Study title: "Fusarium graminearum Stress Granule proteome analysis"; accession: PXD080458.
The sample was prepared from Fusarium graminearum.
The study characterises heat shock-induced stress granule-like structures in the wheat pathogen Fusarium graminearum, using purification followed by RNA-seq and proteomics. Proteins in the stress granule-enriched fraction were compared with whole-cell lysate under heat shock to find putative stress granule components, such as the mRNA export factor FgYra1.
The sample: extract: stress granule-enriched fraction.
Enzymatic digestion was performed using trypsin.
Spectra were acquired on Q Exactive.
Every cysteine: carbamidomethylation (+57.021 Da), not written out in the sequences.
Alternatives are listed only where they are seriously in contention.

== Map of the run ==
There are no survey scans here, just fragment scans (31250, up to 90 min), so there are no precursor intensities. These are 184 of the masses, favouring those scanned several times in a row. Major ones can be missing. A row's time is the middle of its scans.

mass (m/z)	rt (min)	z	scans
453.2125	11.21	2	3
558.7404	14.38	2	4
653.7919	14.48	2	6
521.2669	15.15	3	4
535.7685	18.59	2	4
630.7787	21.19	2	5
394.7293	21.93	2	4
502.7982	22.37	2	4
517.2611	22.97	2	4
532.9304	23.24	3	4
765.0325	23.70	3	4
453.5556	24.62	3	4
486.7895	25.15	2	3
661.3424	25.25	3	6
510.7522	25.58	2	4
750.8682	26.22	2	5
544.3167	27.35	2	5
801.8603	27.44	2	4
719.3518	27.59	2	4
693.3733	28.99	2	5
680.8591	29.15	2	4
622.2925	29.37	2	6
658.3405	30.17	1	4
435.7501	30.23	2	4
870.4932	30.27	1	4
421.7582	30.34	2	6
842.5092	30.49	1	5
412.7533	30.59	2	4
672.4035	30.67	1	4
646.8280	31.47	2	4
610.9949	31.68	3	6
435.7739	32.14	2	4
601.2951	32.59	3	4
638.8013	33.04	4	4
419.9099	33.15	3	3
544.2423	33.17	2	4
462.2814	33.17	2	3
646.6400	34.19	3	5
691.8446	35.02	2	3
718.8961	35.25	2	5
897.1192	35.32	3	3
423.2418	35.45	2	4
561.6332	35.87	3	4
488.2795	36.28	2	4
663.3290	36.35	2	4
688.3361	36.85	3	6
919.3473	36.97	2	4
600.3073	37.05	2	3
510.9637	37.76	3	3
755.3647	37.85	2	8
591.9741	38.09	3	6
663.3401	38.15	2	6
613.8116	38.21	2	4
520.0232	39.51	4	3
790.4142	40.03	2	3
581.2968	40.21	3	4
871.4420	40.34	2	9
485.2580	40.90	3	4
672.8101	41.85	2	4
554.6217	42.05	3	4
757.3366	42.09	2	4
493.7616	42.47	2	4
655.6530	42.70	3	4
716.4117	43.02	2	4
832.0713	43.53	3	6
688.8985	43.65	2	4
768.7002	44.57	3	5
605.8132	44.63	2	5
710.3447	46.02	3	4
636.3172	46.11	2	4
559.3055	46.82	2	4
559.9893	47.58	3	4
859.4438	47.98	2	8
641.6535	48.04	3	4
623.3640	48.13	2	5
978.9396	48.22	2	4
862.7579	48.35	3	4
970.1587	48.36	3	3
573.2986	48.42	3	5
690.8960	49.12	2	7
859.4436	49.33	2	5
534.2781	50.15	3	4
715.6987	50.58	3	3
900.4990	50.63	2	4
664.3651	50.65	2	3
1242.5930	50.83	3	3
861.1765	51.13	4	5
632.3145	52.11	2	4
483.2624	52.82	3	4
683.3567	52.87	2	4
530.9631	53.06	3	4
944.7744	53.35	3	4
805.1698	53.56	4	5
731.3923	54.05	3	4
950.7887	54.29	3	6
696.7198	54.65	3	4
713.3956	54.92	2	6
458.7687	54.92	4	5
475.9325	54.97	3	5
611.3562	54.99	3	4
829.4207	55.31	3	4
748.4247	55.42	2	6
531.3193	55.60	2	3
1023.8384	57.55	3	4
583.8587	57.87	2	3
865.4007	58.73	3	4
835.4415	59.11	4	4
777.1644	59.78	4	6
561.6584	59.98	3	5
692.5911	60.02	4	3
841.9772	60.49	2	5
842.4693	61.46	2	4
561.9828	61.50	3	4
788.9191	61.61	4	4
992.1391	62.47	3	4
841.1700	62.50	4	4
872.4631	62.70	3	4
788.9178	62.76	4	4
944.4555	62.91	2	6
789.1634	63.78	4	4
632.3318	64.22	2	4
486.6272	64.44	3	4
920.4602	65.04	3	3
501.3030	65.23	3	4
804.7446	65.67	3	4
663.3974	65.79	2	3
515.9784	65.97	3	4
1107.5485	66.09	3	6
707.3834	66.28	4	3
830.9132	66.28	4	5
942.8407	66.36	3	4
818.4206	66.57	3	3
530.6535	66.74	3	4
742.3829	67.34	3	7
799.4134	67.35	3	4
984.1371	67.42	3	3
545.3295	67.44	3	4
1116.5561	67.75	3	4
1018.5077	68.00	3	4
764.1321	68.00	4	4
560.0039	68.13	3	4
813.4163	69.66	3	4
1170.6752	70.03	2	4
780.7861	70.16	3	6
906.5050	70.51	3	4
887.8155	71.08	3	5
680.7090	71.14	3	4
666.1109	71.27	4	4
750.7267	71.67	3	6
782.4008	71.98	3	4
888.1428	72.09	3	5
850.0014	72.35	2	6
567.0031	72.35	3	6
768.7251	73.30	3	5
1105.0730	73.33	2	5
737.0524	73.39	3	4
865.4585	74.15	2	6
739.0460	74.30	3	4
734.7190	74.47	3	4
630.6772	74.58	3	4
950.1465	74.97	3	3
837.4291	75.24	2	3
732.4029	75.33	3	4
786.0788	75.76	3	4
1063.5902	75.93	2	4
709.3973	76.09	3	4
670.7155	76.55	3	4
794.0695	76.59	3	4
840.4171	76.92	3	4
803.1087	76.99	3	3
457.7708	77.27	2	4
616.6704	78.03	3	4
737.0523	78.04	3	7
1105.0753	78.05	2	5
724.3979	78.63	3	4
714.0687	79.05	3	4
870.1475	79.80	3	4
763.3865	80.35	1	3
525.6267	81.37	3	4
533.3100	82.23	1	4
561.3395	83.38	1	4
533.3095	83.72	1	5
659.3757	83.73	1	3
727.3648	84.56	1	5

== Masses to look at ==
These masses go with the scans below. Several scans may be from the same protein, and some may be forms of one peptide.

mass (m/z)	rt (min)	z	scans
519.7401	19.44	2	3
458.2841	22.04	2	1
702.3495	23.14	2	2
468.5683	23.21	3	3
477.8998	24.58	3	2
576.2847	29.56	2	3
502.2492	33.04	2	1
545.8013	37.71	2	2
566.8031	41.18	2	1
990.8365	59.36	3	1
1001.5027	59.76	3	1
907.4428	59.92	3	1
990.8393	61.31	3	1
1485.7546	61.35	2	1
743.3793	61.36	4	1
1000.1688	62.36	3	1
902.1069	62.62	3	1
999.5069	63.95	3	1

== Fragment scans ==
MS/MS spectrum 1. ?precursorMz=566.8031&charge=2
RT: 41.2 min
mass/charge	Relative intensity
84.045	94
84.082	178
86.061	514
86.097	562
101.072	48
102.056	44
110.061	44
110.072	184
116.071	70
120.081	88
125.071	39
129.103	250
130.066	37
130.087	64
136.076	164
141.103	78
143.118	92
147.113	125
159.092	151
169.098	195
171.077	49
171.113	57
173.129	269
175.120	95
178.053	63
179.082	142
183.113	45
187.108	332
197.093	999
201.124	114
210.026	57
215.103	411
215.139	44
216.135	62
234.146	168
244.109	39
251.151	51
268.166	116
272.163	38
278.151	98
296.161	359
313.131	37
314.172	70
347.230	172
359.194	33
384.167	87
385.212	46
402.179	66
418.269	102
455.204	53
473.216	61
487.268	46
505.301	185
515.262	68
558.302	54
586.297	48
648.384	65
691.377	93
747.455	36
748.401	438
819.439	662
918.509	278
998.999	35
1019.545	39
Interpreted peaks: 147.113 (y1), 234.146 (y2), 347.230 (y3), 418.269 (y4), 505.301 (y5), 691.377 (y6), 748.401 (y7), 819.439 (y8), 918.509 (y9), 1019.545 (y10), 215.103 (b2), 314.172 (b3), 385.212 (b4), 129.103 (y1-18), 130.087 (y1-17), 216.135 (y2-18), 197.093 (b2-18), 296.161 (b3-18), 86.061 (a1), 187.108 (a2), 143.118 (internal-VA-28), 171.113 (internal-VA), 173.129 (internal-TV-28), 183.113 (internal-TV-18), 201.124 (internal-TV), 244.109 (internal-GW), 272.163 (internal-TVA), 359.194 (internal-SALS), 402.179 (internal-AGWS), 84.082 (Imm-K-17), 86.097 (Imm-L/I), 159.092 (Imm-W)
Peptide call: (ac)-ATVAGWSALSK
Conf.: 85%
Also possible: none of these, 15%
From: Eukaryotic translation initiation factor 3 subunit I (TIF34, A0A2H3FFC3, Gibberella zeae)

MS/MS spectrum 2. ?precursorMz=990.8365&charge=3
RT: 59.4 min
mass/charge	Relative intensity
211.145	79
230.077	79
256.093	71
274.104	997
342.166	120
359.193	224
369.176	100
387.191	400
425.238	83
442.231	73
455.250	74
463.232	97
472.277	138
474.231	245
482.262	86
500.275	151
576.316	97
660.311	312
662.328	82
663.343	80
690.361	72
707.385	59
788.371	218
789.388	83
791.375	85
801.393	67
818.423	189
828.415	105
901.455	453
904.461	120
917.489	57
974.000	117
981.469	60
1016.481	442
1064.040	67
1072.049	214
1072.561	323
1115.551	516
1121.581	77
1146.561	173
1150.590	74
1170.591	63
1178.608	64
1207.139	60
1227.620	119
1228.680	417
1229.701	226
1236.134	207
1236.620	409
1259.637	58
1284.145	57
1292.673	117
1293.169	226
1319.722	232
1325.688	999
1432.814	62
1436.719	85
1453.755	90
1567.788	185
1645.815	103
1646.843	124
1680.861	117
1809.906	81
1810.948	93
Interpreted peaks: 474.231 (y4), 660.311 (y5), 788.371 (y6), 901.455 (y7), 1016.481 (y8), 1115.551 (y9), 1325.688 (y11), 663.343 (y11(2+)), 1453.755 (y12), 1567.788 (y13), 1680.861 (y14), 1809.906 (y15), 974.000 (y16(2+)), 1072.049 (y18(2+)), 1121.581 (y19(2+)), 1178.608 (y20(2+)), 1236.134 (y21(2+)), 274.104 (b3), 387.191 (b4), 500.275 (b5), 828.415 (b8), 1645.815 (b15), 1292.673 (b23(2+)), 442.231 (y7-18(2+)), 1436.719 (y12-17), 1227.620 (y21-17(2+)), 256.093 (b3-18), 369.176 (b4-18), 482.262 (b5-18), 1284.145 (b23-17(2+)), 359.193 (a4), 472.277 (a5), 211.145 (internal-PI), 230.077 (internal-DN), 425.238 (internal-PIVD), 463.232 (internal-PVHE), 576.316 (internal-PVHEL), 690.361 (internal-PVHELN), 1293.169 (b23(2+) iso1)
Peptide call: TGDLLDNVPVHELNQPIVDLQWSPDR
Conf.: 99%
From: Eukaryotic translation initiation factor 3 subunit I (TIF34, A0A2H3FFC3, Gibberella zeae)

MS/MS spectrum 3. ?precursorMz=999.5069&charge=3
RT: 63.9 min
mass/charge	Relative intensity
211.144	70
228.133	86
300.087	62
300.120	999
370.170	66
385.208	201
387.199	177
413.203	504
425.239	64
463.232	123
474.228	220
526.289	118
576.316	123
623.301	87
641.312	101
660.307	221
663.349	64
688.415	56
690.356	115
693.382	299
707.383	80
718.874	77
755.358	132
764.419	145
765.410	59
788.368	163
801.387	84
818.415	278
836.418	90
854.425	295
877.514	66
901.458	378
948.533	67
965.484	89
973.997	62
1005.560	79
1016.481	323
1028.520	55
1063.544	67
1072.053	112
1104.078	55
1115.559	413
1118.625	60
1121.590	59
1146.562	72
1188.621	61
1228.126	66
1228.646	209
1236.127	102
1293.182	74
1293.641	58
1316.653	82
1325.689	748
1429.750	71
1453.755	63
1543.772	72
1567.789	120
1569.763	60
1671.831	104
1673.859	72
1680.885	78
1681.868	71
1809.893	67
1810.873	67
Against scan 2, the neutral mass is about 26.01 Da heavier. Shared peaks include that scan's y12, y13, y14, y15, y16(2+), y18(2+), y19(2+) and y21(2+). Shifted by that mass: that scan's b3 to 300.120, b4 to 413.203, b5 to 526.289, b8 to 854.425, b15 to 1671.831.
Interpreted peaks: 387.199 (y3), 474.228 (y4), 660.307 (y5), 788.368 (y6), 901.458 (y7), 1016.481 (y8), 1115.559 (y9), 1228.646 (y10), 1325.689 (y11), 663.349 (y11(2+)), 1453.755 (y12), 1567.789 (y13), 1680.885 (y14), 1809.893 (y15), 973.997 (y16(2+)), 1072.053 (y18(2+)), 1121.590 (y19(2+)), 1236.127 (y21(2+)), 300.120 (b3), 413.203 (b4), 526.289 (b5), 641.312 (b6), 755.358 (b7), 854.425 (b8), 1316.653 (b12), 1429.750 (b13), 1543.772 (b14), 1671.831 (b15), 836.418 (b15(2+)), 370.170 (y3-17), 718.874 (y12-17(2+)), 965.484 (y16-17(2+)), 1063.544 (y18-17(2+)), 623.301 (b6-18), 385.208 (a4), 211.144 (internal-PI), 228.133 (internal-LN), 425.239 (internal-PIVD), 463.232 (internal-PVHE), 576.316 (internal-PVHEL), 690.356 (internal-PVHELN)
Peptide call: (+26)-TGDLLDNVPVHELNQPIVDLQWSPDR
Conf.: 90%
From: Eukaryotic translation initiation factor 3 subunit I (TIF34, A0A2H3FFC3, Gibberella zeae)

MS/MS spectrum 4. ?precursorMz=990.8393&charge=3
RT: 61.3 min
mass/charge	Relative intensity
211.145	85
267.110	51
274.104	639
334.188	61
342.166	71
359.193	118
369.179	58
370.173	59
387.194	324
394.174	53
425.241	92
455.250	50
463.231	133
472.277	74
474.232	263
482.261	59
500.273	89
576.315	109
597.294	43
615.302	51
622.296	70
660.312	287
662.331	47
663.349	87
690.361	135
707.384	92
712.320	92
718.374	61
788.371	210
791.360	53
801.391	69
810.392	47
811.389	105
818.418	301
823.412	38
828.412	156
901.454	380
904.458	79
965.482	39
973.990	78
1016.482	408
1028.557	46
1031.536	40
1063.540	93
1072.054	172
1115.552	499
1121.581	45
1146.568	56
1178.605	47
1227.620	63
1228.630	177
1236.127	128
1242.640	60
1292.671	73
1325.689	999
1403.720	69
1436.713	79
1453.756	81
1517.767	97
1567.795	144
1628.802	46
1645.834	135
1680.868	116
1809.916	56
Same precursor as scan 2, but 2 min later. Shared peaks include that scan's y13, y14, y15, y16(2+), y18(2+), y19(2+), y20(2+) and y21(2+).
Interpreted peaks: 474.232 (y4), 660.312 (y5), 788.371 (y6), 901.454 (y7), 1016.482 (y8), 1115.552 (y9), 1228.630 (y10), 1325.689 (y11), 663.349 (y11(2+)), 1453.756 (y12), 1567.795 (y13), 1680.868 (y14), 1809.916 (y15), 973.990 (y16(2+)), 1072.054 (y18(2+)), 1121.581 (y19(2+)), 1178.605 (y20(2+)), 1236.127 (y21(2+)), 274.104 (b3), 387.194 (b4), 500.273 (b5), 615.302 (b6), 828.412 (b8), 1403.720 (b13), 1517.767 (b14), 1645.834 (b15), 823.412 (b15(2+)), 1292.671 (b23(2+)), 370.173 (y3-17), 1436.713 (y12-17), 718.374 (y12-18(2+)), 965.482 (y16-17(2+)), 1063.540 (y18-17(2+)), 1227.620 (y21-17(2+)), 369.179 (b4-18), 482.261 (b5-18), 597.294 (b6-18), 712.320 (b7-17), 810.392 (b8-18), 811.389 (b8-17), 1628.802 (b15-17), 359.193 (a4), 472.277 (a5), 211.145 (internal-PI), 267.110 (internal-HE), 334.188 (internal-PVH), 425.241 (internal-PIVD), 463.231 (internal-PVHE), 576.315 (internal-PVHEL), 690.361 (internal-PVHELN)
Peptide call: TGDLLDNVPVHELNQPIVDLQWSPDR
Conf.: 99%
From: Eukaryotic translation initiation factor 3 subunit I (TIF34, A0A2H3FFC3, Gibberella zeae)

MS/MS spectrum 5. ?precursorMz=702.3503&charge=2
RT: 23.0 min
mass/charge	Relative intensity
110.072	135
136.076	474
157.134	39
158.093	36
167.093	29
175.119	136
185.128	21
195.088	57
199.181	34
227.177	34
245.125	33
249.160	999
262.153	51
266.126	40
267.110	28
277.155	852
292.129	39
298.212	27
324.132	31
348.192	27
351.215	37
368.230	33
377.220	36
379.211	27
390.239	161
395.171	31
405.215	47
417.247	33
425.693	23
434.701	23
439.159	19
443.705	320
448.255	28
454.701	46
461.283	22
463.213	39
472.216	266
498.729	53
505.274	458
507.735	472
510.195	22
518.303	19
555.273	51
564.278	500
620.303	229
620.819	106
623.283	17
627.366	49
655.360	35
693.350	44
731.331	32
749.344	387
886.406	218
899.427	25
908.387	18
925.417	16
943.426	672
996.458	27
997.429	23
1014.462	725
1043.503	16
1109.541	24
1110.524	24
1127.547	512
Interpreted peaks: 175.119 (y1), 262.153 (y2), 448.255 (y4), 505.274 (y5), 620.303 (y6), 749.344 (y7), 886.406 (y8), 443.705 (y8(2+)), 943.426 (y9), 472.216 (y9(2+)), 1014.462 (y10), 507.735 (y10(2+)), 1127.547 (y11), 564.278 (y11(2+)), 620.819 (y12(2+)), 277.155 (b2), 390.239 (b3), 518.303 (b5), 655.360 (b6), 899.427 (b8), 158.093 (y1-17), 245.125 (y2-17), 731.331 (y7-18), 434.701 (y8-18(2+)), 925.417 (y9-18), 463.213 (y9-18(2+)), 996.458 (y10-18), 997.429 (y10-17), 498.729 (y10-18(2+)), 1109.541 (y11-18), 1110.524 (y11-17), 555.273 (y11-18(2+)), 249.160 (a2), 627.366 (a6), 693.350 (prec-18(2+)), 157.134 (internal-IA-28), 167.093 (internal-GH-28), 185.128 (internal-IA), 195.088 (internal-GH), 199.181 (internal-II-28), 227.177 (internal-II), 266.126 (internal-AGH), 267.110 (internal-HE), 298.212 (internal-IIA), 324.132 (internal-GHE), 379.211 (internal-IAGH), 395.171 (internal-AGHE), 439.159 (internal-GHED), 110.072 (Imm-H), 136.076 (Imm-Y)
Peptide call: YIIAGHEDGSVSR
Conf.: 99%
From: Eukaryotic translation initiation factor 3 subunit I (TIF34, A0A2H3FFC3, Gibberella zeae)

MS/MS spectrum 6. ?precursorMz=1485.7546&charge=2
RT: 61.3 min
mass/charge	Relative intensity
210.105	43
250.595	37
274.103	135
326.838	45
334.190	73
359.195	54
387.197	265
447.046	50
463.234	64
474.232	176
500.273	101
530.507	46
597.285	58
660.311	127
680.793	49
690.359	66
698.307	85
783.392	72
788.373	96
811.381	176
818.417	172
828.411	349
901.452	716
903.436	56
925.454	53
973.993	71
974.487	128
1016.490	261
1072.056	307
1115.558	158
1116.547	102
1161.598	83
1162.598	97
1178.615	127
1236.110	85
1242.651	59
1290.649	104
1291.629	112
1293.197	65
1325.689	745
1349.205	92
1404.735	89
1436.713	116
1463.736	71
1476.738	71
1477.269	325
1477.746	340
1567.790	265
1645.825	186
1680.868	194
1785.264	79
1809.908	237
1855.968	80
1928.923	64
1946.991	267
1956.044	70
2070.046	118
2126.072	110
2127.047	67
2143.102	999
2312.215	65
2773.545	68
Same neutral mass as scan 4, at another charge and at about the same time. The peaks in common include that scan's y11, y13, y14, y15, y16(2+), y18(2+), y20(2+) and y21(2+).
Interpreted peaks: 387.197 (y3), 474.232 (y4), 660.311 (y5), 788.373 (y6), 901.452 (y7), 1016.490 (y8), 1115.558 (y9), 1325.689 (y11), 1567.790 (y13), 1680.868 (y14), 1809.908 (y15), 1946.991 (y16), 973.993 (y16(2+)), 2143.102 (y18), 1072.056 (y18(2+)), 1178.615 (y20(2+)), 1236.110 (y21(2+)), 1349.205 (y23(2+)), 274.103 (b3), 500.273 (b5), 828.411 (b8), 925.454 (b9), 1161.598 (b11), 1290.649 (b12), 1645.825 (b15), 1855.968 (b17), 2070.046 (b19), 1436.713 (y12-17), 2126.072 (y18-17), 597.285 (b6-18), 811.381 (b8-17), 1476.738 (prec-18(2+)), 334.190 (internal-PVH), 463.234 (internal-PVHE), 690.359 (internal-PVHELN), 974.487 (y16(2+) iso1), 1162.598 (b11 iso1)
Peptide call: TGDLLDNVPVHELNQPIVDLQWSPDR
Conf.: 99%
From: Eukaryotic translation initiation factor 3 subunit I (TIF34, A0A2H3FFC3, Gibberella zeae)

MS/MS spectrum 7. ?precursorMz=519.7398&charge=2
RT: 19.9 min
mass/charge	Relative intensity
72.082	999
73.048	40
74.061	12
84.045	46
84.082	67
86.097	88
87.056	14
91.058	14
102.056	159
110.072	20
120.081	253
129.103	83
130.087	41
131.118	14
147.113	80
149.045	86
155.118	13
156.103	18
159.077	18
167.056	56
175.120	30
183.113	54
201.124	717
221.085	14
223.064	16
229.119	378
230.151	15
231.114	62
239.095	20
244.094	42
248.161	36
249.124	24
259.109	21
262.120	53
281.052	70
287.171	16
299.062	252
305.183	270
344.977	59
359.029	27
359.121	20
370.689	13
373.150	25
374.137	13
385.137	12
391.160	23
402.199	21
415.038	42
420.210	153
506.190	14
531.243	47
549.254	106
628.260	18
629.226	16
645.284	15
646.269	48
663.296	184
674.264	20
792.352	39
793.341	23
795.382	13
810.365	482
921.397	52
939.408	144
Interpreted peaks: 147.113 (y1), 248.161 (y2), 305.183 (y3), 420.210 (y4), 549.254 (y5), 663.296 (y6), 810.365 (y7), 939.408 (y8), 229.119 (b2), 129.103 (y1-18), 130.087 (y1-17), 230.151 (y2-18), 287.171 (y3-18), 402.199 (y4-18), 531.243 (y5-18), 645.284 (y6-18), 646.269 (y6-17), 792.352 (y7-18), 793.341 (y7-17), 921.397 (y8-18), 201.124 (a2), 159.077 (internal-GT), 244.094 (internal-NE), 262.120 (internal-FN), 359.121 (internal-NED), 373.150 (internal-EFN-18), 391.160 (internal-EFN), 506.190 (internal-FNED), 72.082 (Imm-V), 74.061 (Imm-T), 84.045 (Imm-E-18), 84.082 (Imm-K-17), 87.056 (Imm-N), 102.056 (Imm-E), 120.081 (Imm-F)
Peptide call: VEFNEDGTK
Conf.: 99%
From: Eukaryotic translation initiation factor 3 subunit I (TIF34, A0A2H3FFC3, Gibberella zeae)

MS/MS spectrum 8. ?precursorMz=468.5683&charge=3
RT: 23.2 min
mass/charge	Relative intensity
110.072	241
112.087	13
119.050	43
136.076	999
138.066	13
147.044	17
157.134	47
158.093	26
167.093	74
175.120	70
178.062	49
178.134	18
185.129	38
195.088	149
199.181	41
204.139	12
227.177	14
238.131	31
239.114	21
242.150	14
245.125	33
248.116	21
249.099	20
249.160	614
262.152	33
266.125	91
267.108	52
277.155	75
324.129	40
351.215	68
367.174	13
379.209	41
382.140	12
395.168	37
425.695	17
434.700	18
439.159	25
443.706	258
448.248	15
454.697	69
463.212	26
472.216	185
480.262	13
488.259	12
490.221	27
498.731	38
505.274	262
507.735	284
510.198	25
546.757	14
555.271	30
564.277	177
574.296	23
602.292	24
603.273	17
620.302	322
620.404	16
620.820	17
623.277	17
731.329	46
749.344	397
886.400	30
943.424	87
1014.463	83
Same neutral mass as scan 5, at another charge and at about the same time. The peaks in common include scan 5's y8, y8(2+), y9, y9(2+), y10, y10(2+), y11(2+) and y12(2+).
Interpreted peaks: 175.120 (y1), 262.152 (y2), 448.248 (y4), 505.274 (y5), 620.302 (y6), 749.344 (y7), 886.400 (y8), 443.706 (y8(2+)), 943.424 (y9), 472.216 (y9(2+)), 1014.463 (y10), 507.735 (y10(2+)), 564.277 (y11(2+)), 620.820 (y12(2+)), 277.155 (b2), 158.093 (y1-17), 245.125 (y2-17), 602.292 (y6-18), 603.273 (y6-17), 731.329 (y7-18), 434.700 (y8-18(2+)), 463.212 (y9-18(2+)), 498.731 (y10-18(2+)), 555.271 (y11-18(2+)), 249.160 (a2), 157.134 (internal-IA-28), 167.093 (internal-GH-28), 185.129 (internal-IA), 195.088 (internal-GH), 199.181 (internal-II-28), 227.177 (internal-II), 239.114 (internal-HE-28), 242.150 (internal-IAG), 249.099 (internal-HE-18), 266.125 (internal-AGH), 267.108 (internal-HE), 324.129 (internal-GHE), 379.209 (internal-IAGH), 395.168 (internal-AGHE), 439.159 (internal-GHED), 110.072 (Imm-H), 112.087 (Imm-R-17), 136.076 (Imm-Y)
Peptide call: YIIAGHEDGSVSR
Conf.: 99%
From: Eukaryotic translation initiation factor 3 subunit I (TIF34, A0A2H3FFC3, Gibberella zeae)

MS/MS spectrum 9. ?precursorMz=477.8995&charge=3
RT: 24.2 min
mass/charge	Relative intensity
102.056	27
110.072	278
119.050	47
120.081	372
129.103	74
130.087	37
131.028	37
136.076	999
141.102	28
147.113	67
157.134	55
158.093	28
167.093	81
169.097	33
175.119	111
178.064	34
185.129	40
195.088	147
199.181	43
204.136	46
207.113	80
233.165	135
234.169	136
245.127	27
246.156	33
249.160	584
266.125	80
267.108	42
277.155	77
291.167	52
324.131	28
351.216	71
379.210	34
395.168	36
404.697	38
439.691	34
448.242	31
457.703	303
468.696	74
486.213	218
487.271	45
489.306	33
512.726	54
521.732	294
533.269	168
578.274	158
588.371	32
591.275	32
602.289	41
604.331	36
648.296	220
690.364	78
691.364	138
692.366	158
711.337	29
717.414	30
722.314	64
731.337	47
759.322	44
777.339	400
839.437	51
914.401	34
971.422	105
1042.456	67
Compared with scan 5, this peptide measures about 27.99 Da heavier. The peaks in common include that scan's b2 and y1. Moved by the same mass, divided by the ion's charge: that scan's y5 to 533.269, y6 to 648.296, y7 to 777.339, y8 to 914.401, y8(2+) to 457.703.
Interpreted peaks: 175.119 (y1), 533.269 (y5), 648.296 (y6), 777.339 (y7), 914.401 (y8), 457.703 (y8(2+)), 971.422 (y9), 486.213 (y9(2+)), 1042.456 (y10), 521.732 (y10(2+)), 578.274 (y11(2+)), 277.155 (b2), 158.093 (y1-17), 245.127 (y2-17), 759.322 (y7-18), 512.726 (y10-18(2+)), 249.160 (a2), 157.134 (internal-IA-28), 167.093 (internal-GH-28), 185.129 (internal-IA), 195.088 (internal-GH), 266.125 (internal-AGH), 267.108 (internal-HE), 324.131 (internal-GHE), 379.210 (internal-IAGH), 395.168 (internal-AGHE), 102.056 (Imm-E), 110.072 (Imm-H), 136.076 (Imm-Y)
Peptide call: YIIAGHEDGS(fo)VSR
Conf.: 75%
Also possible: YIIAGHEDGSVS(fo)R, 10%; none of these, 15%
The doubt is over which residue is modified.
From: Eukaryotic translation initiation factor 3 subunit I (TIF34, A0A2H3FFC3, Gibberella zeae)

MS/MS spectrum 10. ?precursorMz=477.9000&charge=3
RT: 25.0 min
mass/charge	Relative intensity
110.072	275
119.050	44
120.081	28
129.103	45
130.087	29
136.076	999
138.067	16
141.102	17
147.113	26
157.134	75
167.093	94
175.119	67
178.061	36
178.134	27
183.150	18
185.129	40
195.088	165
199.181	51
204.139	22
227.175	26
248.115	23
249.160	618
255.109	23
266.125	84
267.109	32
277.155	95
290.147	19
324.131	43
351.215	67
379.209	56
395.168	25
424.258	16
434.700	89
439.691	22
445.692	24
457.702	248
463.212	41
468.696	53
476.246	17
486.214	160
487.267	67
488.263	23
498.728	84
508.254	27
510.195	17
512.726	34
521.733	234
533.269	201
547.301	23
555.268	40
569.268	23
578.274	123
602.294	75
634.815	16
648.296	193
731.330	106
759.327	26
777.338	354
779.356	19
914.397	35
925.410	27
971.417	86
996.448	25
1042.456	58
Compared with scan 5, this peptide measures about 27.99 Da heavier. Shared peaks include that scan's b2 and y1. Shifted by that mass: scan 5's y2 to 290.147, y4 to 476.246, y5 to 533.269, y6 to 648.296, y7 to 777.338.
Interpreted peaks: 175.119 (y1), 290.147 (y2), 476.246 (y4), 533.269 (y5), 648.296 (y6), 777.338 (y7), 914.397 (y8), 457.702 (y8(2+)), 971.417 (y9), 486.214 (y9(2+)), 1042.456 (y10), 521.733 (y10(2+)), 578.274 (y11(2+)), 634.815 (y12(2+)), 277.155 (b2), 759.327 (y7-18), 512.726 (y10-18(2+)), 569.268 (y11-18(2+)), 249.160 (a2), 157.134 (internal-IA-28), 167.093 (internal-GH-28), 185.129 (internal-IA), 195.088 (internal-GH), 199.181 (internal-II-28), 227.175 (internal-II), 266.125 (internal-AGH), 267.109 (internal-HE), 324.131 (internal-GHE), 379.209 (internal-IAGH), 395.168 (internal-AGHE), 110.072 (Imm-H), 136.076 (Imm-Y)
Peptide call: YIIAGHEDGSVS(fo)R
Conf.: 85%
Also possible: YIIAGHEDGS(fo)VSR, 5%
The doubt is over which residue is modified.
From: Eukaryotic translation initiation factor 3 subunit I (TIF34, A0A2H3FFC3, Gibberella zeae)

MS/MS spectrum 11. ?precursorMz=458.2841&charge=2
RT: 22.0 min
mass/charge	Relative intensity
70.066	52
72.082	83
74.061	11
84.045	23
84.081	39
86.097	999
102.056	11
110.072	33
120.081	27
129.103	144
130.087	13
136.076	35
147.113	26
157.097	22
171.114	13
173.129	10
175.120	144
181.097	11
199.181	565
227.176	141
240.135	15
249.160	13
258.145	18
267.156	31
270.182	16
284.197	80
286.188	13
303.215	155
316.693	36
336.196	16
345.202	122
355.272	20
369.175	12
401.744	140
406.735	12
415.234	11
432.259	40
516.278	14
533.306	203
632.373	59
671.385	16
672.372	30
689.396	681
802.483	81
Interpreted peaks: 175.120 (y1), 303.215 (y2), 432.259 (y3), 533.306 (y4), 267.156 (y4(2+)), 632.373 (y5), 316.693 (y5(2+)), 689.396 (y6), 345.202 (y6(2+)), 802.483 (y7), 401.744 (y7(2+)), 227.176 (b2), 284.197 (b3), 286.188 (y2-17), 415.234 (y3-17), 516.278 (y4-17), 671.385 (y6-18), 672.372 (y6-17), 336.196 (y6-18(2+)), 199.181 (a2), 129.103 (internal-GV-28), 157.097 (internal-GV), 171.114 (internal-LG), 240.135 (internal-EK-18), 258.145 (internal-EK), 270.182 (internal-LGV), 72.082 (Imm-V), 74.061 (Imm-T), 84.045 (Imm-E-18), 84.081 (Imm-K-17), 86.097 (Imm-L/I), 102.056 (Imm-E)
Peptide call: LLGVTEKR
Conf.: 99%
From: Eukaryotic translation initiation factor 3 subunit I (TIF34, A0A2H3FFC3, Gibberella zeae)

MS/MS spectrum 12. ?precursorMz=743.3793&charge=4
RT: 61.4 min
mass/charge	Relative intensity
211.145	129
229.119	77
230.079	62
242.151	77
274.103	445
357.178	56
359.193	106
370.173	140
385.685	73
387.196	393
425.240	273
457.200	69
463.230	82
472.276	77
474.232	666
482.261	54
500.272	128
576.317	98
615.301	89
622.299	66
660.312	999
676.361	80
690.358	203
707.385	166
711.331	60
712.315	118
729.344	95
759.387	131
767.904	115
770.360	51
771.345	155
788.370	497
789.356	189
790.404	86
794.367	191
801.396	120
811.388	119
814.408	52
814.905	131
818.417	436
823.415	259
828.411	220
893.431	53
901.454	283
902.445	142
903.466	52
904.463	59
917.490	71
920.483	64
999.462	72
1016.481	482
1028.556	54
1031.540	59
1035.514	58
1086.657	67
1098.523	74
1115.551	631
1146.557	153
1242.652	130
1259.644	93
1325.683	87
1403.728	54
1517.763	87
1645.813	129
Same neutral mass as scan 2, in a different charge state, but 2 min later. Recurring here: scan 2's b15, y4, y5, y6, y7, y8, y9 and y11.
Interpreted peaks: 387.196 (y3), 474.232 (y4), 660.312 (y5), 788.370 (y6), 901.454 (y7), 1016.481 (y8), 1115.551 (y9), 1325.683 (y11), 274.103 (b3), 500.272 (b5), 615.301 (b6), 729.344 (b7), 828.411 (b8), 1403.728 (b13), 1517.763 (b14), 759.387 (b14(2+)), 1645.813 (b15), 823.415 (b15(2+)), 370.173 (y3-17), 457.200 (y4-17), 770.360 (y6-18), 771.345 (y6-17), 385.685 (y6-18(2+)), 999.462 (y8-17), 1098.523 (y9-17), 482.261 (b5-18), 711.331 (b7-18), 712.315 (b7-17), 811.388 (b8-17), 814.408 (b15-18(2+)), 814.905 (b15-17(2+)), 472.276 (a5), 211.145 (internal-PI), 229.119 (internal-DL), 230.079 (internal-DN), 242.151 (internal-LQ), 357.178 (internal-ELN), 425.240 (internal-PIVD), 463.230 (internal-PVHE), 576.317 (internal-PVHEL), 690.358 (internal-PVHELN)
Peptide call: TGDLLDNVPVHELNQPIVDLQWSPDR
Conf.: 99%
From: Eukaryotic translation initiation factor 3 subunit I (TIF34, A0A2H3FFC3, Gibberella zeae)

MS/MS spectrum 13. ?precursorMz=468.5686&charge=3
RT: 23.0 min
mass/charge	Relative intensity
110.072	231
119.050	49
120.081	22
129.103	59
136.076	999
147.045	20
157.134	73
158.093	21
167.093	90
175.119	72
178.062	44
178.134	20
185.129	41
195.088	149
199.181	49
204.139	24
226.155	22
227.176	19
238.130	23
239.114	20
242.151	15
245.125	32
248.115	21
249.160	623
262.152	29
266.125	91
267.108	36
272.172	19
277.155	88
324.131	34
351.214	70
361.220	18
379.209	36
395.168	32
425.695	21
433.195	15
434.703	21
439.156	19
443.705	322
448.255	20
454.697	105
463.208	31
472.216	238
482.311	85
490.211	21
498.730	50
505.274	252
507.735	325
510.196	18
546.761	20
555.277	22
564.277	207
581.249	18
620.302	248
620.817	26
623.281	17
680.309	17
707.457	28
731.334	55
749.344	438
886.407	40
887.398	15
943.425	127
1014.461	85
The same precursor as scan 8 and at about the same time. The peaks in common include scan 8's y8, y8(2+), y9, y9(2+), y10, y10(2+), y11(2+) and y12(2+).
Interpreted peaks: 175.119 (y1), 262.152 (y2), 361.220 (y3), 448.255 (y4), 505.274 (y5), 620.302 (y6), 749.344 (y7), 886.407 (y8), 443.705 (y8(2+)), 943.425 (y9), 472.216 (y9(2+)), 1014.461 (y10), 507.735 (y10(2+)), 564.277 (y11(2+)), 620.817 (y12(2+)), 277.155 (b2), 158.093 (y1-17), 245.125 (y2-17), 731.334 (y7-18), 434.703 (y8-18(2+)), 463.208 (y9-18(2+)), 498.730 (y10-18(2+)), 555.277 (y11-18(2+)), 249.160 (a2), 157.134 (internal-IA-28), 167.093 (internal-GH-28), 185.129 (internal-IA), 195.088 (internal-GH), 199.181 (internal-II-28), 227.176 (internal-II), 239.114 (internal-HE-28), 242.151 (internal-IAG), 266.125 (internal-AGH), 267.108 (internal-HE), 324.131 (internal-GHE), 379.209 (internal-IAGH), 395.168 (internal-AGHE), 439.156 (internal-GHED), 110.072 (Imm-H), 136.076 (Imm-Y)
Peptide call: YIIAGHEDGSVSR
Conf.: 99%
From: Eukaryotic translation initiation factor 3 subunit I (TIF34, A0A2H3FFC3, Gibberella zeae)

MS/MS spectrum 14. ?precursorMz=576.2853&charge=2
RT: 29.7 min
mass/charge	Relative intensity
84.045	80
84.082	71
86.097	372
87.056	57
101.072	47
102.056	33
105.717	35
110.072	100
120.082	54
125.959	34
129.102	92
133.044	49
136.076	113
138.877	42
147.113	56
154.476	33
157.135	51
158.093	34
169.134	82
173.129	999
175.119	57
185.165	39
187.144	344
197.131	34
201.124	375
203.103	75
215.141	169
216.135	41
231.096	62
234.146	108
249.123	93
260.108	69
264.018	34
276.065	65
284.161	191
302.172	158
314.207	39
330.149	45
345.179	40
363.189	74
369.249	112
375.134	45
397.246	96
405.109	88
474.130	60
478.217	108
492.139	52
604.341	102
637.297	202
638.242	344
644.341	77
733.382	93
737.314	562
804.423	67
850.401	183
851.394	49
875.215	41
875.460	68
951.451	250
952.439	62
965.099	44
Interpreted peaks: 147.113 (y1), 234.146 (y2), 363.189 (y3), 478.217 (y4), 638.242 (y5), 737.314 (y6), 850.401 (y7), 951.451 (y8), 201.124 (b2), 302.172 (b3), 129.102 (y1-18), 216.135 (y2-18), 345.179 (y3-18), 284.161 (b3-18), 397.246 (b4-18), 173.129 (a2), 187.144 (internal-LT-28), 197.131 (internal-LT-18), 215.141 (internal-LT), 260.108 (internal-VC), 276.065 (internal-CD), 314.207 (internal-TIV), 375.134 (internal-VCD), 405.109 (internal-CDE), 492.139 (internal-CDES), 84.045 (Imm-E-18), 84.082 (Imm-K-17), 86.097 (Imm-L/I), 102.056 (Imm-E), 133.044 (Imm-C(cam))
Peptide call: SLTIVCDESK
Conf.: 99%
From: Eukaryotic translation initiation factor 3 subunit I (TIF34, A0A2H3FFC3, Gibberella zeae)

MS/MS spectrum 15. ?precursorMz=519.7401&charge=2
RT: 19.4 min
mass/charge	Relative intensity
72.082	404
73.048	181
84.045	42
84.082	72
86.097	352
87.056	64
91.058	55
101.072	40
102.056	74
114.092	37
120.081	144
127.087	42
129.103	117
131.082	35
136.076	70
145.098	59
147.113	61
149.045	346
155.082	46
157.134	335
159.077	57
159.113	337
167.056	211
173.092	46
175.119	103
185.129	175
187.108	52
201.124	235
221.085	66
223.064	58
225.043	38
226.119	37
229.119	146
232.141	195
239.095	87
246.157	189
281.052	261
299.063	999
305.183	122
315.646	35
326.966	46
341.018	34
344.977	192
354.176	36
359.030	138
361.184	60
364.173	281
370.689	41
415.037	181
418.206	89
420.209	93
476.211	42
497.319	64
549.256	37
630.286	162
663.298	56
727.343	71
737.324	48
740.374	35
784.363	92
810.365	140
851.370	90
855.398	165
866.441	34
The same precursor as scan 7 and at about the same time. Recurring here: that scan's b2, y1, y3, y4, y5, y6 and y7.
Interpreted peaks: 147.113 (y1), 305.183 (y3), 420.209 (y4), 549.256 (y5), 663.298 (y6), 810.365 (y7), 229.119 (b2), 129.103 (y1-18), 201.124 (a2), 72.082 (Imm-V), 84.045 (Imm-E-18), 84.082 (Imm-K-17), 87.056 (Imm-N), 102.056 (Imm-E), 120.081 (Imm-F)
Peptide call: VEFNEDGTK
Conf.: 99%
From: Eukaryotic translation initiation factor 3 subunit I (TIF34, A0A2H3FFC3, Gibberella zeae)

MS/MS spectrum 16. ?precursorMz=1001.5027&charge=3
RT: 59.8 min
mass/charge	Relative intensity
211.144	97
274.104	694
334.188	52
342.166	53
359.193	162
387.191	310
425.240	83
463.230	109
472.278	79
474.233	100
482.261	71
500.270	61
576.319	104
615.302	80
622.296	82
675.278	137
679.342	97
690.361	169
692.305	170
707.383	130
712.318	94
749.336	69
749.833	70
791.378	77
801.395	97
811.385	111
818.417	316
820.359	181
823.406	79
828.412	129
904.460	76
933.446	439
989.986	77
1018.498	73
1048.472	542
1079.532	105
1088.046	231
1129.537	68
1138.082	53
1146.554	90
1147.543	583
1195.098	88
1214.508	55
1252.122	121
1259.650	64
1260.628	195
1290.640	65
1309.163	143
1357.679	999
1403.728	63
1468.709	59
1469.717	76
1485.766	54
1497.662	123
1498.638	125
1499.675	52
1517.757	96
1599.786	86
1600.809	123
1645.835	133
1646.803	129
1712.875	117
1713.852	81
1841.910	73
Compared with scan 4, the neutral mass is about 31.99 Da heavier. Recurring here: that scan's b5, b6, b8, b13, b14, b15, b15(2+) and y4. Shifted by that mass: scan 4's y5 to 692.305, y6 to 820.359, y7 to 933.446, y8 to 1048.472, y9 to 1147.543.
Interpreted peaks: 474.233 (y4), 692.305 (y5), 820.359 (y6), 933.446 (y7), 1048.472 (y8), 1147.543 (y9), 1260.628 (y10), 1357.679 (y11), 679.342 (y11(2+)), 1599.786 (y13), 1712.875 (y14), 1841.910 (y15), 989.986 (y16(2+)), 1088.046 (y18(2+)), 1252.122 (y21(2+)), 274.104 (b3), 387.191 (b4), 500.270 (b5), 615.302 (b6), 828.412 (b8), 1290.640 (b12), 1403.728 (b13), 1517.757 (b14), 1645.835 (b15), 823.406 (b15(2+)), 675.278 (y5-17), 1129.537 (y9-18), 622.296 (y10-17(2+)), 1468.709 (y12-17), 791.378 (y13-18(2+)), 1079.532 (y18-17(2+)), 482.261 (b5-18), 712.318 (b7-17), 811.385 (b8-17), 359.193 (a4), 472.278 (a5), 211.144 (internal-PI), 334.188 (internal-PVH), 425.240 (internal-PIVD), 463.230 (internal-PVHE), 576.319 (internal-PVHEL), 690.361 (internal-PVHELN), 1469.717 (y12-17 iso1)
Peptide call: TGDLLDNVPVHELNQPIVDLQW(diox)SPDR
Conf.: 90%
From: Eukaryotic translation initiation factor 3 subunit I (TIF34, A0A2H3FFC3, Gibberella zeae)

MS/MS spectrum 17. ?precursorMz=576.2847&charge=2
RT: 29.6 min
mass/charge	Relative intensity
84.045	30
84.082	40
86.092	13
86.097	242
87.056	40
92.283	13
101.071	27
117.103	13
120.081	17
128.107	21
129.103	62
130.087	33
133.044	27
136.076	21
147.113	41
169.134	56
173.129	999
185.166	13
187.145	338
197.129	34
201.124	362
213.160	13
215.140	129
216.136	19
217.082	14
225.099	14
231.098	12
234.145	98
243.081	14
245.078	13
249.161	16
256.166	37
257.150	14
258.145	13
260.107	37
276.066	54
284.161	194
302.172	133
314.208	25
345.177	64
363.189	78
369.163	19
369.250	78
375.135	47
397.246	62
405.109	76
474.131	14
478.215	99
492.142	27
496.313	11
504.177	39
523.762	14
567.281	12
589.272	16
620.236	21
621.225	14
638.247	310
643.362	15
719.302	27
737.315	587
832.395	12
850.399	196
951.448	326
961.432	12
The same precursor as scan 14 and at about the same time. Recurring here: that scan's y1, y2, y3, y4, y5, y6, y7 and y8.
Interpreted peaks: 147.113 (y1), 234.145 (y2), 363.189 (y3), 478.215 (y4), 638.247 (y5), 737.315 (y6), 369.163 (y6(2+)), 850.399 (y7), 951.448 (y8), 201.124 (b2), 302.172 (b3), 129.103 (y1-18), 130.087 (y1-17), 216.136 (y2-18), 345.177 (y3-18), 620.236 (y5-18), 621.225 (y5-17), 719.302 (y6-18), 832.395 (y7-18), 523.762 (y9-18(2+)), 284.161 (b3-18), 397.246 (b4-18), 496.313 (b5-18), 173.129 (a2), 567.281 (prec-18(2+)), 185.166 (internal-IV-28), 187.145 (internal-LT-28), 197.129 (internal-LT-18), 213.160 (internal-IV), 215.140 (internal-LT), 217.082 (internal-ES), 245.078 (internal-DE), 260.107 (internal-VC), 276.066 (internal-CD), 314.208 (internal-TIV), 375.135 (internal-VCD), 405.109 (internal-CDE), 492.142 (internal-CDES), 504.177 (internal-VCDE), 84.045 (Imm-E-18), 84.082 (Imm-K-17), 86.097 (Imm-L/I), 133.044 (Imm-C(cam))
Peptide call: SLTIVCDESK
Conf.: 99%
From: Eukaryotic translation initiation factor 3 subunit I (TIF34, A0A2H3FFC3, Gibberella zeae)

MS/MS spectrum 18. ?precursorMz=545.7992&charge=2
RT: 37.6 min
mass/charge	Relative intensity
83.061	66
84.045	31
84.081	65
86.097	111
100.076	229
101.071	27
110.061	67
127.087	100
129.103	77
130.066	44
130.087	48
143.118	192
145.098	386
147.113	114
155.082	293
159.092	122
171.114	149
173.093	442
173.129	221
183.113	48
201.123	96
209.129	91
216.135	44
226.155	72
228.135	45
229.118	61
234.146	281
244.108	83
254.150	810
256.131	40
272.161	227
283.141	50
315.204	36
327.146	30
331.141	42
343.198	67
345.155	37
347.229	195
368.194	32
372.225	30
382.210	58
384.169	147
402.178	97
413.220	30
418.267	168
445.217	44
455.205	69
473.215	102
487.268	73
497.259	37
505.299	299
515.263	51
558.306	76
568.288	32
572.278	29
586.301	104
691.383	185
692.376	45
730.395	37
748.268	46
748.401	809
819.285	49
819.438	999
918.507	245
Relative to scan 1, the neutral mass is about 42.01 Da lighter. Shared peaks include scan 1's y2, y3, y4, y5, y6, y7, y8 and y9. Shifted by that mass: that scan's b2 to 173.093, b3 to 272.161, b4 to 343.198.
Interpreted peaks: 147.113 (y1), 234.146 (y2), 347.229 (y3), 418.267 (y4), 505.299 (y5), 691.383 (y6), 748.401 (y7), 819.438 (y8), 918.507 (y9), 173.093 (b2), 272.161 (b3), 343.198 (b4), 586.301 (b6), 129.103 (y1-18), 130.087 (y1-17), 216.135 (y2-18), 730.395 (y7-18), 155.082 (b2-18), 254.150 (b3-18), 382.210 (b5-18), 568.288 (b6-18), 145.098 (a2), 315.204 (a4), 558.306 (a6), 143.118 (internal-VA-28), 171.114 (internal-VA), 173.129 (internal-TV-28), 183.113 (internal-TV-18), 201.123 (internal-TV), 228.135 (internal-VAG), 244.108 (internal-GW), 327.146 (internal-WSA-18), 331.141 (internal-GWS), 345.155 (internal-WSA), 402.178 (internal-AGWS), 84.081 (Imm-K-17), 86.097 (Imm-L/I), 159.092 (Imm-W)
Peptide call: ATVAGWSALSK
Conf.: 99%
From: Eukaryotic translation initiation factor 3 subunit I (TIF34, A0A2H3FFC3, Gibberella zeae)

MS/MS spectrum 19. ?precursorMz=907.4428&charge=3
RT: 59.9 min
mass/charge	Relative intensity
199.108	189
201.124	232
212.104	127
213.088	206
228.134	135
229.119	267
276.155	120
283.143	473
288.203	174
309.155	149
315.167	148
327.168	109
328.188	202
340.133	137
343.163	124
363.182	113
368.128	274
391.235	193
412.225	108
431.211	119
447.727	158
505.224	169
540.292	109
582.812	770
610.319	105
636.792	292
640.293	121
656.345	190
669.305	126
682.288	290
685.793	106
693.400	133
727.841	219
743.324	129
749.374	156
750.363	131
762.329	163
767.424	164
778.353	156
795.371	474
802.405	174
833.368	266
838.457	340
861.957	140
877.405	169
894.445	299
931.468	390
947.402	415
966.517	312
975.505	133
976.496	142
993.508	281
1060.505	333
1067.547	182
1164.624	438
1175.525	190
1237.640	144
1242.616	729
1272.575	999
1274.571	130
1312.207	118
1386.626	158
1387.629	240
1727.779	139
Interpreted peaks: 276.155 (y2), 505.224 (y4), 762.329 (y6), 833.368 (y7), 947.402 (y8), 1060.505 (y9), 1175.525 (y10), 1272.575 (y11), 636.792 (y11(2+)), 1386.626 (y12), 750.363 (y13(2+)), 1727.779 (y15), 368.128 (b3), 682.288 (b6), 795.371 (b7), 894.445 (b8), 993.508 (b9), 778.353 (b7-17), 877.405 (b8-17), 975.505 (b9-18), 976.496 (b9-17), 340.133 (a3), 315.167 (internal-LSN), 328.188 (internal-VID), 343.163 (internal-DIN), 640.293 (internal-PDLNAE), 1387.629 (y12 iso1)
Peptide call: M(ox)GYLSNIVVIDINPDLNAEQNDEK
Conf.: 99%
From: Eukaryotic translation initiation factor 3 subunit I (TIF34, A0A2H3FFC3, Gibberella zeae)

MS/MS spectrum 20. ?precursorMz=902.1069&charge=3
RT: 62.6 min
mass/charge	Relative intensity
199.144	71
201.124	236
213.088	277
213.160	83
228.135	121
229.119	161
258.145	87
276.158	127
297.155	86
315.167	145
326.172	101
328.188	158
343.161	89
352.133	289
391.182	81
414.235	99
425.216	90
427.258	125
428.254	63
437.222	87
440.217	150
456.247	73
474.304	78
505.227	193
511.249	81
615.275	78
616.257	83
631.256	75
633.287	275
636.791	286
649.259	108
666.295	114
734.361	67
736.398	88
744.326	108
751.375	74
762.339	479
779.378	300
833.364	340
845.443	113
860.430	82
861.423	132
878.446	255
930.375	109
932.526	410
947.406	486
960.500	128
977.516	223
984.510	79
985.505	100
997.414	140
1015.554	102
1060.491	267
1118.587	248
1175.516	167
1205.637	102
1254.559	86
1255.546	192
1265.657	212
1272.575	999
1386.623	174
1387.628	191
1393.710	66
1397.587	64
Relative to scan 19, this peptide measures about 16.01 Da lighter. The peaks in common include that scan's y6, y7, y8, y9, y10, y11, y11(2+) and y12. Moved by the same mass: that scan's b6 to 666.295, b7 to 779.378, b8 to 878.446, b9 to 977.516.
Interpreted peaks: 276.158 (y2), 391.182 (y3), 505.227 (y4), 633.287 (y5), 762.339 (y6), 833.364 (y7), 947.406 (y8), 1060.491 (y9), 1175.516 (y10), 1272.575 (y11), 636.791 (y11(2+)), 1386.623 (y12), 352.133 (b3), 666.295 (b6), 779.378 (b7), 878.446 (b8), 977.516 (b9), 1205.637 (b11), 258.145 (y2-18), 615.275 (y5-18), 616.257 (y5-17), 744.326 (y6-18), 930.375 (y8-17), 1254.559 (y11-18), 1255.546 (y11-17), 649.259 (b6-17), 860.430 (b8-18), 861.423 (b8-17), 960.500 (b9-17), 199.144 (internal-VV), 201.124 (internal-LS), 213.088 (internal-PD), 213.160 (internal-IV), 228.135 (internal-NI), 229.119 (internal-ID), 297.155 (internal-LSN-18), 315.167 (internal-LSN), 326.172 (internal-PDL), 328.188 (internal-VID), 343.161 (internal-DIN), 414.235 (internal-SNIV), 427.258 (internal-VVID), 428.254 (internal-LSNI), 440.217 (internal-DINP), 456.247 (internal-IDIN), 1387.628 (y12 iso1)
Peptide call: MGYLSNIVVIDINPDLNAEQNDEK
Conf.: 99%
From: Eukaryotic translation initiation factor 3 subunit I (TIF34, A0A2H3FFC3, Gibberella zeae)

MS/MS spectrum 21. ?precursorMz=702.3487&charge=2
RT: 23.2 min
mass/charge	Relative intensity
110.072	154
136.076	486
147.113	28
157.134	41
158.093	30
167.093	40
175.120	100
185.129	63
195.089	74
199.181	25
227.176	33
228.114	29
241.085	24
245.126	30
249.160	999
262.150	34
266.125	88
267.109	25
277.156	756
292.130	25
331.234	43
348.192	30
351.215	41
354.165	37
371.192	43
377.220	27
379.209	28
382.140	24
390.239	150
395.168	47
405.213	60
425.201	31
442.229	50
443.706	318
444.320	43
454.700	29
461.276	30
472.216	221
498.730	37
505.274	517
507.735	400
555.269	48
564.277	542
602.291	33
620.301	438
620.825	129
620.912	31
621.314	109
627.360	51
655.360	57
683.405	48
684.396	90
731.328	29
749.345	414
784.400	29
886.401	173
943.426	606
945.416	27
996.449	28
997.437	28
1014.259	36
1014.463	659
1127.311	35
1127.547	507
Same neutral mass as scan 8, at another charge and at about the same time. The peaks in common include scan 8's y8, y8(2+), y9, y9(2+), y10, y10(2+), y11(2+) and y12(2+).
Interpreted peaks: 175.120 (y1), 262.150 (y2), 505.274 (y5), 620.301 (y6), 749.345 (y7), 886.401 (y8), 443.706 (y8(2+)), 943.426 (y9), 472.216 (y9(2+)), 1014.463 (y10), 507.735 (y10(2+)), 1127.547 (y11), 564.277 (y11(2+)), 620.825 (y12(2+)), 277.156 (b2), 390.239 (b3), 461.276 (b4), 655.360 (b6), 784.400 (b7), 158.093 (y1-17), 245.126 (y2-17), 602.291 (y6-18), 731.328 (y7-18), 996.449 (y10-18), 997.437 (y10-17), 498.730 (y10-18(2+)), 555.269 (y11-18(2+)), 249.160 (a2), 627.360 (a6), 157.134 (internal-IA-28), 167.093 (internal-GH-28), 185.129 (internal-IA), 195.089 (internal-GH), 199.181 (internal-II-28), 227.176 (internal-II), 266.125 (internal-AGH), 267.109 (internal-HE), 379.209 (internal-IAGH), 382.140 (internal-HED), 395.168 (internal-AGHE), 110.072 (Imm-H), 136.076 (Imm-Y)
Peptide call: YIIAGHEDGSVSR
Conf.: 99%
From: Eukaryotic translation initiation factor 3 subunit I (TIF34, A0A2H3FFC3, Gibberella zeae)

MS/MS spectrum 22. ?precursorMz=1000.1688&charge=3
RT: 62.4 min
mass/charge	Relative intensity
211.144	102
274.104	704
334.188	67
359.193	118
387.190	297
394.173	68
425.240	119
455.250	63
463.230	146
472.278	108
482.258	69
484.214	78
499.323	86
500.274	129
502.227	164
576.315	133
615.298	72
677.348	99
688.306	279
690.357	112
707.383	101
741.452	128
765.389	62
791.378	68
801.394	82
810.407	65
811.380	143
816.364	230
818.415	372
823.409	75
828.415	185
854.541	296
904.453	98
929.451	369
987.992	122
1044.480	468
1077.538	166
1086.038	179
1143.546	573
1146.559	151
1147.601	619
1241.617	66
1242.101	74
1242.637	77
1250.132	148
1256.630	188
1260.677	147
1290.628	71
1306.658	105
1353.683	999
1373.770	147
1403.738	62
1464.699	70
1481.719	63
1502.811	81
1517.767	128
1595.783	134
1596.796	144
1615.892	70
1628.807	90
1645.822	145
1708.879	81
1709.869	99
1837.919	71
Relative to scan 4, this peptide measures about 27.99 Da heavier. The peaks in common include that scan's b4, b5, b6, b8, b13, b14, b15 and b15(2+). Shifted by that mass, divided by the ion's charge: scan 4's b23(2+) to 1306.658, y4 to 502.227, y5 to 688.306, y6 to 816.364, y7 to 929.451.
Interpreted peaks: 502.227 (y4), 688.306 (y5), 816.364 (y6), 929.451 (y7), 1044.480 (y8), 1143.546 (y9), 1256.630 (y10), 1353.683 (y11), 677.348 (y11(2+)), 1481.719 (y12), 1595.783 (y13), 1708.879 (y14), 1837.919 (y15), 987.992 (y16(2+)), 1086.038 (y18(2+)), 1250.132 (y21(2+)), 274.104 (b3), 387.190 (b4), 500.274 (b5), 615.298 (b6), 828.415 (b8), 1290.628 (b12), 1403.738 (b13), 1517.767 (b14), 1645.822 (b15), 823.409 (b15(2+)), 1306.658 (b23(2+)), 484.214 (y4-18), 1464.699 (y12-17), 1077.538 (y18-17(2+)), 1241.617 (y21-17(2+)), 482.258 (b5-18), 810.407 (b8-18), 811.380 (b8-17), 1628.807 (b15-17), 1147.601 (b21-17(2+)), 359.193 (a4), 472.278 (a5), 211.144 (internal-PI), 334.188 (internal-PVH), 425.240 (internal-PIVD), 463.230 (internal-PVHE), 576.315 (internal-PVHEL), 690.357 (internal-PVHELN), 1596.796 (y13 iso1), 1709.869 (y14 iso1)
Peptide call: TGDLLDNVPVHELNQPIVDLQWS(fo)PDR
Conf.: 85%
Also possible: none of these, 15%
From: Eukaryotic translation initiation factor 3 subunit I (TIF34, A0A2H3FFC3, Gibberella zeae)

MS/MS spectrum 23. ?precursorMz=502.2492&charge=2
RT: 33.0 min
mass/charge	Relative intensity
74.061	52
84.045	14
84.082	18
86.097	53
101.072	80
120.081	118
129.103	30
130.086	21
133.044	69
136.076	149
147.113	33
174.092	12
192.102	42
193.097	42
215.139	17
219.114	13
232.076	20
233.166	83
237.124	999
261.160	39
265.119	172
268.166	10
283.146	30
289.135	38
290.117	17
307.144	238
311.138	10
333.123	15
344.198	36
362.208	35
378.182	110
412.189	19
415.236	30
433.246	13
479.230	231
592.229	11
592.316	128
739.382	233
Interpreted peaks: 147.113 (y1), 307.144 (y2), 378.182 (y3), 479.230 (y4), 592.316 (y5), 739.382 (y6), 265.119 (b2), 412.189 (b3), 129.103 (y1-18), 130.086 (y1-17), 289.135 (y2-18), 290.117 (y2-17), 74.061 (a1), 237.124 (a2), 215.139 (internal-IT), 232.076 (internal-AC), 233.166 (internal-FI-28), 261.160 (internal-FI), 283.146 (internal-YF-28), 311.138 (internal-YF), 333.123 (internal-TAC), 344.198 (internal-FIT-18), 362.208 (internal-FIT), 433.246 (internal-FITA), 84.082 (Imm-K-17), 86.097 (Imm-L/I), 120.081 (Imm-F), 133.044 (Imm-C(cam)), 136.076 (Imm-Y)
Peptide call: TYFITACK
Conf.: 99%
From: Eukaryotic translation initiation factor 3 subunit I (TIF34, A0A2H3FFC3, Gibberella zeae)

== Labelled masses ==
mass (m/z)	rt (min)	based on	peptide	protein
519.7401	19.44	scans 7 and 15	VEFNEDGTK	TIF34
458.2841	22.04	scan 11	LLGVTEKR	TIF34
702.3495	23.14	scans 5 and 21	YIIAGHEDGSVSR	TIF34
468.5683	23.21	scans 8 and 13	YIIAGHEDGSVSR	TIF34
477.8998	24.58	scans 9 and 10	YIIAGHEDGSVS(fo)R (site uncertain)	TIF34
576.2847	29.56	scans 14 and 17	SLTIVCDESK	TIF34
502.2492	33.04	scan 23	TYFITACK	TIF34
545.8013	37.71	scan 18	ATVAGWSALSK	TIF34
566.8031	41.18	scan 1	(ac)-ATVAGWSALSK	TIF34
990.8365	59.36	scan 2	TGDLLDNVPVHELNQPIVDLQWSPDR	TIF34
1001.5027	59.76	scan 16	TGDLLDNVPVHELNQPIVDLQW(diox)SPDR	TIF34
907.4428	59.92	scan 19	M(ox)GYLSNIVVIDINPDLNAEQNDEK	TIF34
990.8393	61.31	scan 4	TGDLLDNVPVHELNQPIVDLQWSPDR	TIF34
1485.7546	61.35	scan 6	TGDLLDNVPVHELNQPIVDLQWSPDR	TIF34
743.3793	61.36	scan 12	TGDLLDNVPVHELNQPIVDLQWSPDR	TIF34
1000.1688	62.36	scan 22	TGDLLDNVPVHELNQPIVDLQWS(fo)PDR	TIF34
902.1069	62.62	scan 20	MGYLSNIVVIDINPDLNAEQNDEK	TIF34
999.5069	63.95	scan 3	(+26)-TGDLLDNVPVHELNQPIVDLQWSPDR	TIF34

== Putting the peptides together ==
- Scans 1, 2, 3, 4, 5, 6, 7, 8, 9, 10, 11, 12, 13, 14, 15, 16, 17, 18, 19, 20, 21, 22 and 23: 8 peptides of Eukaryotic translation initiation factor 3 subunit I (TIF34, A0A2H3FFC3, Gibberella zeae). These scans cover residues 99-173 and 178-211 of its 337 residues.